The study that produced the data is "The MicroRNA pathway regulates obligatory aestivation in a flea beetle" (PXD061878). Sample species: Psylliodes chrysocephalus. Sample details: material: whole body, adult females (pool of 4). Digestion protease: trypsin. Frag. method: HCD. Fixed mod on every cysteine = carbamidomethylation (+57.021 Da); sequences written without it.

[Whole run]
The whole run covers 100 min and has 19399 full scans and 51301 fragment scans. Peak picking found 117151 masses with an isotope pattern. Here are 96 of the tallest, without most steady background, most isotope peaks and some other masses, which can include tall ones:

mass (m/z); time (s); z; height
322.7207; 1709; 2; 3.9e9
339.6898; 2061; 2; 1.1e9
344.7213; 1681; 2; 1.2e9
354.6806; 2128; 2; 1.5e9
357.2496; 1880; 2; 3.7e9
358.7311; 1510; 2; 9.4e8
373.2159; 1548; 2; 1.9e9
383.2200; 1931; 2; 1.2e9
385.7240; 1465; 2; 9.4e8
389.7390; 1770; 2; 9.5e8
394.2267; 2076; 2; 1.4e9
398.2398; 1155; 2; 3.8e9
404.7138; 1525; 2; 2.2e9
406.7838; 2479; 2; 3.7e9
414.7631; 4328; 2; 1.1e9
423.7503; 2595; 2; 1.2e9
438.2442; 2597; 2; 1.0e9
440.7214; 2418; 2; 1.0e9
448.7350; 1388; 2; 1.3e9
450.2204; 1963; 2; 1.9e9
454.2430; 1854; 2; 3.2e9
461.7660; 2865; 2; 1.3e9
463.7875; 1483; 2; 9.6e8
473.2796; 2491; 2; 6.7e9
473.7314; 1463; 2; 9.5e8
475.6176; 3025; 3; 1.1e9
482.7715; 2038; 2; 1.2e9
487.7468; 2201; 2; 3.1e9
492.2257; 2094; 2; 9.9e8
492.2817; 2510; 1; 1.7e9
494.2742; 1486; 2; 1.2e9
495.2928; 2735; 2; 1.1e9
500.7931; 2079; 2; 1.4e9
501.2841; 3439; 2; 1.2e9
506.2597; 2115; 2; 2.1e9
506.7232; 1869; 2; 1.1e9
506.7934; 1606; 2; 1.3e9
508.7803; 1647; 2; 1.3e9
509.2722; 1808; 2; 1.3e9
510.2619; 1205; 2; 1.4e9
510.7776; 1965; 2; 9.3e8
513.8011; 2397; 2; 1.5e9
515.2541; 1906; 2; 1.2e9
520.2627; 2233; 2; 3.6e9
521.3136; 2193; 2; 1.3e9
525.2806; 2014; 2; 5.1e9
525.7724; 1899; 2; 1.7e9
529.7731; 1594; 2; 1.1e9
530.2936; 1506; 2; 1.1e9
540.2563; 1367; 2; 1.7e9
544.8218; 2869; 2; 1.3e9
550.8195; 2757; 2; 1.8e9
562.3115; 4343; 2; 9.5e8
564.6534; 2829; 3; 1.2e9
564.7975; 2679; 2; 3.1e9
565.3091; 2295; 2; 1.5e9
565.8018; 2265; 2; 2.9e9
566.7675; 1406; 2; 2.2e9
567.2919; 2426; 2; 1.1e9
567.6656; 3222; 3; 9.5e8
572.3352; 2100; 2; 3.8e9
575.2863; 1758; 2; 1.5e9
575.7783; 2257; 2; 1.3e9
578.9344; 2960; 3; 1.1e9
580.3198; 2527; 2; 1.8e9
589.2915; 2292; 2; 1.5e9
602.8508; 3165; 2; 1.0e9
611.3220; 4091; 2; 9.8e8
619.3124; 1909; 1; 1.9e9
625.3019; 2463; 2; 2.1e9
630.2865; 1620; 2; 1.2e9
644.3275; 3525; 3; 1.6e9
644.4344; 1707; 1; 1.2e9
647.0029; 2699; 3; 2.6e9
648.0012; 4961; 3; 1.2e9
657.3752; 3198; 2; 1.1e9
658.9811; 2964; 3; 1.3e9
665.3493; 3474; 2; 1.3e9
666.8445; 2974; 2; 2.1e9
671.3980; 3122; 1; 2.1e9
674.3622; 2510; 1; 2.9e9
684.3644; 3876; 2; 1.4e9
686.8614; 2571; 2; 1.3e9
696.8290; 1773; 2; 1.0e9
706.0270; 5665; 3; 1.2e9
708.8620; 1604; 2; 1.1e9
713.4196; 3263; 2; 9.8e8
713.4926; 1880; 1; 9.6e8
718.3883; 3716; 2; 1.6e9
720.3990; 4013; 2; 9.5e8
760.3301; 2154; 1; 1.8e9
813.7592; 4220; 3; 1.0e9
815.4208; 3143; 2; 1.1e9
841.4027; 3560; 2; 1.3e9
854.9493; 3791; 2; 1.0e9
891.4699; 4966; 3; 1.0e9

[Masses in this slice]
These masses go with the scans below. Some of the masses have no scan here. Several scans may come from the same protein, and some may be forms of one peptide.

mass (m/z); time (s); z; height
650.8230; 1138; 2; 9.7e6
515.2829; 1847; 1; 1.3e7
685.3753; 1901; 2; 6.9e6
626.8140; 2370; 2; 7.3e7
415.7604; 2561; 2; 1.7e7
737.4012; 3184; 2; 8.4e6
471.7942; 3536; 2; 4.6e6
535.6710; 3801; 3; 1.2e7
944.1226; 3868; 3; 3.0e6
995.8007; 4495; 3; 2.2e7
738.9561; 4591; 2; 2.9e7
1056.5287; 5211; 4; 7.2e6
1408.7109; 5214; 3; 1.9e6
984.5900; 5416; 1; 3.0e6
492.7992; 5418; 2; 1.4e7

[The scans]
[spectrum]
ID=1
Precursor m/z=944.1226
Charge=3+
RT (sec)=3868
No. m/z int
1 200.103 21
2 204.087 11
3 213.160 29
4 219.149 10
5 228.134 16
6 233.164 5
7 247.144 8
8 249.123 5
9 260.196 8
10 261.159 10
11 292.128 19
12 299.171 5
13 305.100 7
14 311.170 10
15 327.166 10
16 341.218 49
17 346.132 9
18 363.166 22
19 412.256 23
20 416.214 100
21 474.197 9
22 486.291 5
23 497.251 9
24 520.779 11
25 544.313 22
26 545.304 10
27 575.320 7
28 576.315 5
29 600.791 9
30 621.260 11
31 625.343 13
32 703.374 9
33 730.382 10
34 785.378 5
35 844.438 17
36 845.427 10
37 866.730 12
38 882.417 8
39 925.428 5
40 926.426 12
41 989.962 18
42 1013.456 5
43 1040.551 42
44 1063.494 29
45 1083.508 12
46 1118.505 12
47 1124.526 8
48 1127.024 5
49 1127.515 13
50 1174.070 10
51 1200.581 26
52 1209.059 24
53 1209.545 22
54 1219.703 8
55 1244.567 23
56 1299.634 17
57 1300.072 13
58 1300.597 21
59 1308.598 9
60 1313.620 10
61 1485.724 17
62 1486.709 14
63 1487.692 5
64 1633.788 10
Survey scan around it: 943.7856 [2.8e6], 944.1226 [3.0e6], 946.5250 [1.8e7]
What it could be:
- LVQAYQFTDEFGEVCPVNWKPGDK with an M+3 precursor (0.95)
Protein: thioredoxin-dependent peroxiredoxin (PSYICH_LOCUS6165, A0A9P0CVJ1)
Fragment matches: 416.214 -> y4, 544.313 -> y5, 730.382 -> y6, 844.438 -> y7, 1040.551 -> y9, 520.779 -> y9²⁺, 1200.581 -> y10, 600.791 -> y10²⁺, 1299.634 -> y11, 1485.724 -> y13, 1127.024 -> y19²⁺, 213.160 -> b2, 341.218 -> b3, 412.256 -> b4, 575.320 -> b5, 703.374 -> b6, 1118.505 -> y19-NH3²⁺, 200.103 -> int(QA), 228.134 -> int(VQ), 249.123 -> int(FT), 292.128 -> int(YQ), 299.171 -> int(VQA), 311.170 -> int(PVN), 363.166 -> int(QAY), 497.251 -> int(PVNW), 625.343 -> int(PVNWK)

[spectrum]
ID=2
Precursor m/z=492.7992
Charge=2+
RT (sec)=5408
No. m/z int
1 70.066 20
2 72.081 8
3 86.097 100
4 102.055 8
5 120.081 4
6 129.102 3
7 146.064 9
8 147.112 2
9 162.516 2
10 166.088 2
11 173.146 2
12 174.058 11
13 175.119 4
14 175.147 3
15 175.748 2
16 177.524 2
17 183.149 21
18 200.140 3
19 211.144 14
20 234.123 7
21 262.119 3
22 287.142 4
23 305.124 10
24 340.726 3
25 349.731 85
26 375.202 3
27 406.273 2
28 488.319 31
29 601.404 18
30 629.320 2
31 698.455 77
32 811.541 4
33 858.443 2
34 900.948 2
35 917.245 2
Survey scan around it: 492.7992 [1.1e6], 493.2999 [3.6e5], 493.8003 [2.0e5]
What it could be:
- [+42.0106]-MLPLSLLR (0.99)
Protein: U6 snRNA-associated Sm-like protein LSm4 (LSM4, A0A9P0GLI1)
Fragment matches: 175.119 -> y1, 488.319 -> y4, 601.404 -> y5, 698.455 -> y6, 349.731 -> y6²⁺, 811.541 -> y7, 406.273 -> y7²⁺, 174.058 -> b1, 287.142 -> b2, 340.726 -> y6-H2O²⁺, 146.064 -> a1, 183.149 -> int(LP-CO), 211.144 -> int(LP), 70.066 -> immonium P, 86.097 -> immonium L/I

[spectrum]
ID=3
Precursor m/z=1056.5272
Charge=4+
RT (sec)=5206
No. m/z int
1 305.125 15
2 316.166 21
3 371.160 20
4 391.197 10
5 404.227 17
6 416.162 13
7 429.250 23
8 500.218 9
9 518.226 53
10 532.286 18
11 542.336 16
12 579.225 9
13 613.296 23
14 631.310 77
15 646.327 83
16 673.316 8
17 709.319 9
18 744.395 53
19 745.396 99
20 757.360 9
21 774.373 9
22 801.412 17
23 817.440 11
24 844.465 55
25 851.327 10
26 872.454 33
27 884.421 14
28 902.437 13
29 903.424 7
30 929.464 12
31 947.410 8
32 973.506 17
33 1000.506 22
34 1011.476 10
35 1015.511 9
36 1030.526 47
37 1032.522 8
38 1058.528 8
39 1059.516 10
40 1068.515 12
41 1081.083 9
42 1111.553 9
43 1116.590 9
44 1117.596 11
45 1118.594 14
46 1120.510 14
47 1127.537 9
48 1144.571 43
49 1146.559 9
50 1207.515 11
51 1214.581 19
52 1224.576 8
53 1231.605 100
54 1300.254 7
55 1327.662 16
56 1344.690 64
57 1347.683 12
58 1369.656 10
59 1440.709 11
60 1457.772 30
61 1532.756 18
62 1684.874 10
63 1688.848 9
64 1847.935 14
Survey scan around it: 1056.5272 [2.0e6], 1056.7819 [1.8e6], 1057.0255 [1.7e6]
What it could be:
- SDPAFIIGAGAGPNTYIGVNCEGIYNLLLSNGEVVNQQTR with an M+1 precursor (0.85)
- SDPAFIIGAGAGPNTYIGVN[+0.9840]CEGIYNLLLSNGEVVNQQTR (0.10)
A deamidated peptide is hard to tell from a heavier isotope of the unmodified one.
Protein: DUF1907 domain-containing protein (PSYICH_LOCUS12050, A0A9P0D0Y3)
Fragment matches (best match): 404.227 -> y3, 532.286 -> y4, 646.327 -> y5, 745.396 -> y6, 844.465 -> y7, 973.506 -> y8, 1030.526 -> y9, 1144.571 -> y10, 1231.605 -> y11, 1344.690 -> y12, 1457.772 -> y13, 371.160 -> b4, 518.226 -> b5, 631.310 -> b6, 744.395 -> b7, 801.412 -> b8, 872.454 -> b9, 929.464 -> b10, 1000.506 -> b11, 1127.537 -> y10-NH3, 1214.581 -> y11-NH3, 1327.662 -> y12-NH3, 500.218 -> b5-H2O, 613.296 -> b6-H2O, 316.166 -> int(PAF), 391.197 -> int(IYN), 429.250 -> int(PAFI), 542.336 -> int(PAFII)

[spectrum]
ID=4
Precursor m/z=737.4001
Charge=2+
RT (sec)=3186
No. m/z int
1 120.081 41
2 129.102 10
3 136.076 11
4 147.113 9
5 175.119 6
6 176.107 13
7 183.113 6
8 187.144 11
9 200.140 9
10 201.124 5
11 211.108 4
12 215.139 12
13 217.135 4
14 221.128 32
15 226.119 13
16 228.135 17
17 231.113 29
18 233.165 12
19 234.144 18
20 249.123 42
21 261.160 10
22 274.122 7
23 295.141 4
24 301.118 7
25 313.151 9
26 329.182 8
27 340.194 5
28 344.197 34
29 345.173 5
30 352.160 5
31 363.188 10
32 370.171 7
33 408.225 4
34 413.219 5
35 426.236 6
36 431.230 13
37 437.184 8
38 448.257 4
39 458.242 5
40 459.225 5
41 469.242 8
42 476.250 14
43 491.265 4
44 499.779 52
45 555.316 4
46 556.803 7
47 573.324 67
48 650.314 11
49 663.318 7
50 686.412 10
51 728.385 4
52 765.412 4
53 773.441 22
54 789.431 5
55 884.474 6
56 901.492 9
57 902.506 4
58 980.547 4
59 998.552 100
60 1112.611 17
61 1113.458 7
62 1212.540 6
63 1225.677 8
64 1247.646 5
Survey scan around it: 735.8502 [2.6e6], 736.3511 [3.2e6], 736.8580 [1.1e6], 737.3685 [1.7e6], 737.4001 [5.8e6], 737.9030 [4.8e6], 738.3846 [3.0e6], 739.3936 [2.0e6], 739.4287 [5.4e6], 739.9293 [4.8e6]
What it could be:
- FTLNPQSLPIESK (0.99)
Protein: DUF1907 domain-containing protein (PSYICH_LOCUS12050, A0A9P0D0Y3)
Fragment matches: 147.113 -> y1, 234.144 -> y2, 363.188 -> y3, 573.324 -> y5, 686.412 -> y6, 773.441 -> y7, 998.552 -> y9, 499.779 -> y9²⁺, 556.803 -> y10²⁺, 1225.677 -> y11, 249.123 -> b2, 476.250 -> b4, 129.102 -> y1-H2O, 345.173 -> y3-H2O, 555.316 -> y5-H2O, 884.474 -> y8-NH3, 980.547 -> y9-H2O, 491.265 -> y9-NH3²⁺, 231.113 -> b2-H2O, 344.197 -> b3-H2O, 458.242 -> b4-H2O, 459.225 -> b4-NH3, 221.128 -> a2, 448.257 -> a4, 183.113 -> int(SL-H2O), 187.144 -> int(TL-CO), 200.140 -> int(LN-CO), 201.124 -> int(SL), 215.139 -> int(TL), 226.119 -> int(PQ), 228.135 -> int(LN), 295.141 -> int(PQS-H2O), 313.151 -> int(PQS), 329.182 -> int(TLN), 426.236 -> int(TLNP), 120.081 -> immonium F

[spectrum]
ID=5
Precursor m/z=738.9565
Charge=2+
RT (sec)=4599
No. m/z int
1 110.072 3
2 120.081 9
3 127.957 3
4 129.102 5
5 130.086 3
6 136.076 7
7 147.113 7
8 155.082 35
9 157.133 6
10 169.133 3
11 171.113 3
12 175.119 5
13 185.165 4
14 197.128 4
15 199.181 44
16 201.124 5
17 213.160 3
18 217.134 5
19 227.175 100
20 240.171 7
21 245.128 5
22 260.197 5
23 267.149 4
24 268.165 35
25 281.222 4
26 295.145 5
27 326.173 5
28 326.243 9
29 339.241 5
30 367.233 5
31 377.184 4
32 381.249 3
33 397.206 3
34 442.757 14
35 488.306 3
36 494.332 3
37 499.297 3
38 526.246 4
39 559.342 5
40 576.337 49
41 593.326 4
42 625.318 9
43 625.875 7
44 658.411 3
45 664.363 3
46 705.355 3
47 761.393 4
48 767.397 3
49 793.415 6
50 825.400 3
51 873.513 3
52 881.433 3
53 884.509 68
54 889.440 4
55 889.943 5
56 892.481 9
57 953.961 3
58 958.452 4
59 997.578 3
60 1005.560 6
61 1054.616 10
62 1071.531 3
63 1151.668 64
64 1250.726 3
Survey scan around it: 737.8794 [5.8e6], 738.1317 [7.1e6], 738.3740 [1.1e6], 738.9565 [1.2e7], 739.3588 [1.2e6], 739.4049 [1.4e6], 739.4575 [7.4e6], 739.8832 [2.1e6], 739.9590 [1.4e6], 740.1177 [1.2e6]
What it could be:
- LLVPGLPEVAEVIK (0.99)
Protein: DUF1907 domain-containing protein (PSYICH_LOCUS12050, A0A9P0D0Y3)
Fragment matches: 147.113 -> y1, 260.197 -> y2, 488.306 -> y4, 559.342 -> y5, 658.411 -> y6, 884.509 -> y8, 442.757 -> y8²⁺, 997.578 -> y9, 499.297 -> y9²⁺, 1054.616 -> y10, 1151.668 -> y11, 576.337 -> y11²⁺, 1250.726 -> y12, 625.875 -> y12²⁺, 227.175 -> b2, 326.243 -> b3, 129.102 -> y1-H2O, 130.086 -> y1-NH3, 199.181 -> a2, 155.082 -> int(PG), 169.133 -> int(VP-CO), 171.113 -> int(GL), 185.165 -> int(LV-CO), 197.128 -> int(VP), 213.160 -> int(LV), 268.165 -> int(PGL), 326.173 -> int(PEV), 367.233 -> int(LVPG), 397.206 -> int(GLPE), 593.326 -> int(PGLPEV), 625.318 -> int(PEVAEV)

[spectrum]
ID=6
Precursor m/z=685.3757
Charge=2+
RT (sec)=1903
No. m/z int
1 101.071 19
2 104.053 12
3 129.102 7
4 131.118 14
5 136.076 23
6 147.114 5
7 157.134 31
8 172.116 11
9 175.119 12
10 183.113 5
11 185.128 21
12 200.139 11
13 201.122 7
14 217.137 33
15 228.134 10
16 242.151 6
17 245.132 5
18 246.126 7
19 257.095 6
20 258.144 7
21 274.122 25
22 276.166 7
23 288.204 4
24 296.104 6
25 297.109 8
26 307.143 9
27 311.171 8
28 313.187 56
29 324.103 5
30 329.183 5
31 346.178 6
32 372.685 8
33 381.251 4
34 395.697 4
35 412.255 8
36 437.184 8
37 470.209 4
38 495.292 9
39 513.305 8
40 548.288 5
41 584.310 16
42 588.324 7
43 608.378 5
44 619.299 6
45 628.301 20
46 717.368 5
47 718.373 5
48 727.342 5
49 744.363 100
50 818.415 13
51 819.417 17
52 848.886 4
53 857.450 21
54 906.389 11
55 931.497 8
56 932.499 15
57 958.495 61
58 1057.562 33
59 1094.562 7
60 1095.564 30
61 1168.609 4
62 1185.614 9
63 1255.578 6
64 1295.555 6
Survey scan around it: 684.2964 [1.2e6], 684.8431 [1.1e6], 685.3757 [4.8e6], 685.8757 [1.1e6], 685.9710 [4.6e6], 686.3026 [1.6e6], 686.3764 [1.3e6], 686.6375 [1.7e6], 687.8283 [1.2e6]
What it could be:
- AIQVTLPQNETR (0.99)
Protein: DUF1907 domain-containing protein (PSYICH_LOCUS12050, A0A9P0D0Y3)
Fragment matches: 175.119 -> y1, 276.166 -> y2, 744.363 -> y6, 372.685 -> y6²⁺, 857.450 -> y7, 958.495 -> y8, 1057.562 -> y9, 1185.614 -> y10, 185.128 -> b2, 313.187 -> b3, 412.255 -> b4, 513.305 -> b5, 727.342 -> y6-NH3, 584.310 -> y10-H2O²⁺, 495.292 -> b5-H2O, 608.378 -> b6-H2O, 157.134 -> a2, 183.113 -> int(VT-H2O), 200.139 -> int(QV-CO), 201.122 -> int(VT), 228.134 -> int(QV), 242.151 -> int(IQ), 311.171 -> int(QVT-H2O), 329.183 -> int(QVT), 101.071 -> immonium Q

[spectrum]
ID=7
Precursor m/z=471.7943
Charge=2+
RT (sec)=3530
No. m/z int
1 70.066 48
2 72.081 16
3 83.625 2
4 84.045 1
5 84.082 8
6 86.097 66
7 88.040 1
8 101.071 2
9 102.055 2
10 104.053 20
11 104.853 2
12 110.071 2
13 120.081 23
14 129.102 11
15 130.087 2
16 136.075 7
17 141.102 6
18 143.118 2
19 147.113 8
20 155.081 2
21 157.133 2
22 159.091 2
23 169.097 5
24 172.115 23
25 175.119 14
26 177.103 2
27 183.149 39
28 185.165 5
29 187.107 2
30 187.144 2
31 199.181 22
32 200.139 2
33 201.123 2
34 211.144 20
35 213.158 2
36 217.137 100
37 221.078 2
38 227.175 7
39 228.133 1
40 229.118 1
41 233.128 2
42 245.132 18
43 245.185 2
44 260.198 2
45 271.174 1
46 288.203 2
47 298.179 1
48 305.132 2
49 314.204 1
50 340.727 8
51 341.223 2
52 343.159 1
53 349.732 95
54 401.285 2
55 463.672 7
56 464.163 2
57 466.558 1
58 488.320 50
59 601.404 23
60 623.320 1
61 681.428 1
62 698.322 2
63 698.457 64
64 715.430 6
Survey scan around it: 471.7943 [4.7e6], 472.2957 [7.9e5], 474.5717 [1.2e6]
Against scan 2, this peptide measures about 42.01 Da lighter. The peaks in common include that scan's y1, y4, y5, y6 and y6²⁺. Shifted by that mass: scan 2's b2 to 245.132.
What it could be:
- MLPLSLLR (0.99)
Protein: U6 snRNA-associated Sm-like protein LSm4 (LSM4, A0A9P0GLI1)
Fragment matches: 175.119 -> y1, 288.203 -> y2, 401.285 -> y3, 488.320 -> y4, 601.404 -> y5, 698.457 -> y6, 349.732 -> y6²⁺, 245.132 -> b2, 271.174 -> y2-NH3, 681.428 -> y6-NH3, 340.727 -> y6-H2O²⁺, 341.223 -> y6-NH3²⁺, 217.137 -> a2, 183.149 -> int(LP-CO), 199.181 -> int(LL-CO), 201.123 -> int(LS), 211.144 -> int(LP), 227.175 -> int(LL), 298.179 -> int(PLS), 70.066 -> immonium P, 86.097 -> immonium L/I, 104.053 -> immonium M

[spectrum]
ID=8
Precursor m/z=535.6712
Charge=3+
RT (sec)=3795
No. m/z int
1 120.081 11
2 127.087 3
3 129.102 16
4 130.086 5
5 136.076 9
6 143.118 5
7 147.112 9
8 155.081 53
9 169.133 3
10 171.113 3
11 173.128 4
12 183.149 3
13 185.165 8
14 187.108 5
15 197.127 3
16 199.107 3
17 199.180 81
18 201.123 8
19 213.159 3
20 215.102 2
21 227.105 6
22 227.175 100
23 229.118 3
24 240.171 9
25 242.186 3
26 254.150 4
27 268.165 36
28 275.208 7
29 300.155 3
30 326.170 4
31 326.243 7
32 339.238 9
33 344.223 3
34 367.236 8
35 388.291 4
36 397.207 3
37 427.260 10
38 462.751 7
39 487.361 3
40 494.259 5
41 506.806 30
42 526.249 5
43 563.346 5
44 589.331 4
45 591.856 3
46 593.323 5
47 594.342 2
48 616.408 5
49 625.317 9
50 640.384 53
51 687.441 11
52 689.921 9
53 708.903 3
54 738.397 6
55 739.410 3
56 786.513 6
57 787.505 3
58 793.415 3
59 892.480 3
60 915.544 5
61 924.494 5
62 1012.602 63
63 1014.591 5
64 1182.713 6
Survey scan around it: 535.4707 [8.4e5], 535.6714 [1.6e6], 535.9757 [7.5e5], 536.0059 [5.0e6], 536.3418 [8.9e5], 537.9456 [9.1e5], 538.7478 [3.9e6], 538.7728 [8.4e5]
Compared with scan 5, this peptide measures about 128.09 Da heavier. Shared peaks include scan 5's b2, b3 and y1. Shifted by that mass: scan 5's y2 to 388.291 (y3 here), y4 to 616.408 (y5 here), y5 to 687.441 (y6 here), y6 to 786.513 (y7 here), y8 to 1012.602 (y9 here).
What it could be:
- LLVPGLPEVAEVIKK (0.99)
Protein: DUF1907 domain-containing protein (PSYICH_LOCUS12050, A0A9P0D0Y3)
Fragment matches: 147.112 -> y1, 275.208 -> y2, 388.291 -> y3, 487.361 -> y4, 616.408 -> y5, 687.441 -> y6, 344.223 -> y6²⁺, 786.513 -> y7, 915.544 -> y8, 1012.602 -> y9, 506.806 -> y9²⁺, 563.346 -> y10²⁺, 1182.713 -> y11, 591.856 -> y11²⁺, 640.384 -> y12²⁺, 427.260 -> y12³⁺, 689.921 -> y13²⁺, 227.175 -> b2, 326.243 -> b3, 129.102 -> y1-H2O, 130.086 -> y1-NH3, 199.180 -> a2, 127.087 -> int(PG-CO), 143.118 -> int(GL-CO), 155.081 -> int(PG), 169.133 -> int(VP-CO), 171.113 -> int(GL), 185.165 -> int(LV-CO), 197.127 -> int(VP), 199.107 -> int(PE-CO), 201.123 -> int(EV-CO), 213.159 -> int(LV), 227.105 -> int(PE), 229.118 -> int(EV), 242.186 -> int(IK), 254.150 -> int(VPG), 268.165 -> int(PGL), 300.155 -> int(EVA), 326.170 -> int(PEV), 367.236 -> int(LVPG), 397.207 -> int(GLPE), 494.259 -> int(PGLPE), 526.249 -> int(PEVAE), 625.317 -> int(PEVAEV)

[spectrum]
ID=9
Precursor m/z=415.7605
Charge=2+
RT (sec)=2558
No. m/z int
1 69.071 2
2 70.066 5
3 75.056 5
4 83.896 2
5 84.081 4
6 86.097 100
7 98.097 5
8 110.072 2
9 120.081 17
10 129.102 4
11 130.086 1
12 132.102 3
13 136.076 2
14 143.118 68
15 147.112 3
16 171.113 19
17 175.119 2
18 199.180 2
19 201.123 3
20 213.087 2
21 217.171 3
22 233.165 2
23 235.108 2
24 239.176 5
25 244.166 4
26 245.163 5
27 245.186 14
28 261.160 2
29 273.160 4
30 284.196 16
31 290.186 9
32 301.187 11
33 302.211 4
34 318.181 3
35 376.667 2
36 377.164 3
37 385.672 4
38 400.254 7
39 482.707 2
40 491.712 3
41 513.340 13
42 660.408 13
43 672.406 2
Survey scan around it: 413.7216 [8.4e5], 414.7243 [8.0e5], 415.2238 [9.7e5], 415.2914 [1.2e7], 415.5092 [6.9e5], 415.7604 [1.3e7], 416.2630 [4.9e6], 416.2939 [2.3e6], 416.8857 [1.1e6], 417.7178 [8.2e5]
What it could be: not identified

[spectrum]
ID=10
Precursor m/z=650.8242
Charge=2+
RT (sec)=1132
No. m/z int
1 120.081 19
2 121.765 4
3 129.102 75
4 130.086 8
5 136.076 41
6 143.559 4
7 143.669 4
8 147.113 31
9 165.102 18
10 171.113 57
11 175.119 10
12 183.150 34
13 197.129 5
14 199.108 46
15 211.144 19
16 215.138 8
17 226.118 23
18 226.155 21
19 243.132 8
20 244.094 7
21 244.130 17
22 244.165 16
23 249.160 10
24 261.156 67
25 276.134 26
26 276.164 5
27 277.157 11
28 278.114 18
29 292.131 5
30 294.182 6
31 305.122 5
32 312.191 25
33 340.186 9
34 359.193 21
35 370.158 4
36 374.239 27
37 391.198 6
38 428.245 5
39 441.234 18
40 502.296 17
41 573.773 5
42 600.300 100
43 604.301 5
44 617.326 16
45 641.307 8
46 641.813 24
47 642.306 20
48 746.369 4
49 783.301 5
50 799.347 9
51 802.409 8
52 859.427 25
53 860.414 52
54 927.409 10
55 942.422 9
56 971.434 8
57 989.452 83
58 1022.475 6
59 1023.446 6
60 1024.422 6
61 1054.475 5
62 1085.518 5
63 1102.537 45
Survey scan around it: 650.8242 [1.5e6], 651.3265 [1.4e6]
What it could be:
- TPIENEDQLNK (0.99)
Protein: DUF1907 domain-containing protein (PSYICH_LOCUS12050, A0A9P0D0Y3)
Fragment matches: 147.113 -> y1, 261.156 -> y2, 374.239 -> y3, 502.296 -> y4, 617.326 -> y5, 746.369 -> y6, 860.414 -> y7, 989.452 -> y8, 1102.537 -> y9, 600.300 -> y10²⁺, 199.108 -> b2, 312.191 -> b3, 441.234 -> b4, 799.347 -> b7, 927.409 -> b8, 129.102 -> y1-H2O, 130.086 -> y1-NH3, 244.130 -> y2-NH3, 971.434 -> y8-H2O, 1085.518 -> y9-NH3, 294.182 -> b3-H2O, 1022.475 -> b9-H2O, 171.113 -> a2, 641.813 -> p-H2O²⁺, 642.306 -> p-NH3²⁺, 183.150 -> int(PI-CO), 211.144 -> int(PI), 244.094 -> int(EN), 340.186 -> int(PIE)

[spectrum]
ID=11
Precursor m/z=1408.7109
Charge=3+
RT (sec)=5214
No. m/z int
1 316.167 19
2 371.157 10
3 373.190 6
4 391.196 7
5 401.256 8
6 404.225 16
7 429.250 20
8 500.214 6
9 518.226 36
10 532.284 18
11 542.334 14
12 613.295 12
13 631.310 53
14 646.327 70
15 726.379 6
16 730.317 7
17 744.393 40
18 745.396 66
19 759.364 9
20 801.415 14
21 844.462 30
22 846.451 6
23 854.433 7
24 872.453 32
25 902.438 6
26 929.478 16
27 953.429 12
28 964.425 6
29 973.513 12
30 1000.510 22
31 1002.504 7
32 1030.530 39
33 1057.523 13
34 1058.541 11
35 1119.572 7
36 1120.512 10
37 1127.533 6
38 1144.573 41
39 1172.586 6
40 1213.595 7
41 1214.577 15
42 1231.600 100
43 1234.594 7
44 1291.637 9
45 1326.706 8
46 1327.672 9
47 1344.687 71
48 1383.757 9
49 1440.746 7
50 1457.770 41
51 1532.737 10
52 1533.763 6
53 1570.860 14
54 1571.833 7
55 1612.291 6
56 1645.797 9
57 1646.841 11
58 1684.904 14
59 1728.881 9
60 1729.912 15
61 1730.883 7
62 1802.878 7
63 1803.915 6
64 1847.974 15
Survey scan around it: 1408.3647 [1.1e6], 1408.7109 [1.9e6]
What it could be:
- SDPAFIIGAGAGPNTYIGVNCEGIYNLLLSNGEVVNQQTR with an M+2 precursor (0.75)
- SDPAFIIGAGAGPNTYIGVN[+0.9840]CEGIYNLLLSNGEVVNQQTR with an M+1 precursor (0.20)
A deamidated peptide is hard to tell from a heavier isotope of the unmodified one.
Protein: DUF1907 domain-containing protein (PSYICH_LOCUS12050, A0A9P0D0Y3)
Fragment matches (best match): 404.225 -> y3, 532.284 -> y4, 646.327 -> y5, 745.396 -> y6, 844.462 -> y7, 973.513 -> y8, 1030.530 -> y9, 1144.573 -> y10, 1231.600 -> y11, 1344.687 -> y12, 1457.770 -> y13, 1570.860 -> y14, 1684.904 -> y15, 1847.974 -> y16, 371.157 -> b4, 518.226 -> b5, 631.310 -> b6, 744.393 -> b7, 801.415 -> b8, 872.453 -> b9, 929.478 -> b10, 1000.510 -> b11, 1057.523 -> b12, 1532.737 -> b16, 1213.595 -> y11-H2O, 1214.577 -> y11-NH3, 1327.672 -> y12-NH3, 1440.746 -> y13-NH3, 500.214 -> b5-H2O, 613.295 -> b6-H2O, 726.379 -> b7-H2O, 316.167 -> int(PAF), 391.196 -> int(IYN), 429.250 -> int(PAFI), 542.334 -> int(PAFII)

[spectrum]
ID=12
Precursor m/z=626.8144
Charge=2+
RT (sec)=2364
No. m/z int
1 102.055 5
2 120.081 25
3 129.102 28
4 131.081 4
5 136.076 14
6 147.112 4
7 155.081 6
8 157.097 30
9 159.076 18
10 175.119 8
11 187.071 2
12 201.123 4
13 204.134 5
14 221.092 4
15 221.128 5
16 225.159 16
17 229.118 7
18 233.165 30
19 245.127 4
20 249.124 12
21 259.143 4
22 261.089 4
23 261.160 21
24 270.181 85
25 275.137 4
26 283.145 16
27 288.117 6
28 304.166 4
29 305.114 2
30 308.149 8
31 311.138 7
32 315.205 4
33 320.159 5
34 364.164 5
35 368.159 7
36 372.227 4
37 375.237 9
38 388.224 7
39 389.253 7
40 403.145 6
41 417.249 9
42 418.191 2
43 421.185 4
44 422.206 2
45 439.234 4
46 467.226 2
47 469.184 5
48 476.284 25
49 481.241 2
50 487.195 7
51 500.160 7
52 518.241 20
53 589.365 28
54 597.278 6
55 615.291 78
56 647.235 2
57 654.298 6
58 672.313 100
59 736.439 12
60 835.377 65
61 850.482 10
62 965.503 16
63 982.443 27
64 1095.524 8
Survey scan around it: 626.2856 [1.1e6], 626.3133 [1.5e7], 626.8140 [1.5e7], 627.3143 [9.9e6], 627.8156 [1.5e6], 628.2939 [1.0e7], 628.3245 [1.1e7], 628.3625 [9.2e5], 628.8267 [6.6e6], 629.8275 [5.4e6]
What it could be:
- TGEDNFITSIR (0.99)
Protein: DUF1907 domain-containing protein (PSYICH_LOCUS12050, A0A9P0D0Y3)
Fragment matches: 175.119 -> y1, 375.237 -> y3, 476.284 -> y4, 589.365 -> y5, 736.439 -> y6, 850.482 -> y7, 965.503 -> y8, 159.076 -> b2, 288.117 -> b3, 403.145 -> b4, 500.160 -> b5-NH3, 647.235 -> b6-NH3, 131.081 -> a2, 102.055 -> immonium E, 120.081 -> immonium F
Further peaks fit a co-eluting peptide: GVLFYGPPGCGK (2+, m/z 626.31): 147.112 -> y1, 157.097 -> b2, 204.134 -> y2, 270.181 -> b3, 364.164 -> y3, 417.249 -> b4, 421.185 -> y4, 518.241 -> y5, 615.291 -> y6, 672.313 -> y7, 835.377 -> y8, 982.443 -> y9, 1095.524 -> y10

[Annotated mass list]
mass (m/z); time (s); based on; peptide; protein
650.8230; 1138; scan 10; TPIENEDQLNK; DUF1907 domain-containing protein (A0A9P0D0Y3)
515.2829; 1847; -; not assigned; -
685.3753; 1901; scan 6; AIQVTLPQNETR; DUF1907 domain-containing protein (A0A9P0D0Y3)
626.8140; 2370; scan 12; TGEDNFITSIR; DUF1907 domain-containing protein (A0A9P0D0Y3)
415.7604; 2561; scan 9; not assigned; -
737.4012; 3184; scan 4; FTLNPQSLPIESK; DUF1907 domain-containing protein (A0A9P0D0Y3)
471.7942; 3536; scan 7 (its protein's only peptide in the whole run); MLPLSLLR; LSM4 (rests on one peptide)
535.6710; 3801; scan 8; LLVPGLPEVAEVIKK; DUF1907 domain-containing protein (A0A9P0D0Y3)
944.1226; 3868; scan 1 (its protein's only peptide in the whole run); LVQAYQFTDEFGEVCPVNWKPGDK with an M+3 precursor; thioredoxin-dependent peroxiredoxin (A0A9P0CVJ1) (rests on one peptide)
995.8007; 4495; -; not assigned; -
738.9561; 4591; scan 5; LLVPGLPEVAEVIK; DUF1907 domain-containing protein (A0A9P0D0Y3)
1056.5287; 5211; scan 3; SDPAFIIGAGAGPNTYIGVNCEGIYNLLLSNGEVVNQQTR with an M+1 precursor; DUF1907 domain-containing protein (A0A9P0D0Y3)
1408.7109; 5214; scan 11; SDPAFIIGAGAGPNTYIGVNCEGIYNLLLSNGEVVNQQTR with an M+2 precursor (uncertain); DUF1907 domain-containing protein (A0A9P0D0Y3)
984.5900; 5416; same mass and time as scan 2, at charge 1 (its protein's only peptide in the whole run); [+42.0106]-MLPLSLLR; LSM4 (rests on one peptide)
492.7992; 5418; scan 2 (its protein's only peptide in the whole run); [+42.0106]-MLPLSLLR; LSM4 (rests on one peptide)

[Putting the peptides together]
- Scans 3, 4, 5, 6, 8, 10, 11 and 12: 7 peptides of DUF1907 domain-containing protein (PSYICH_LOCUS12050, A0A9P0D0Y3). These scans cover residues 19-31, 33-47, 114-153, 164-175, 201-211 and 246-256 of its 336 residues.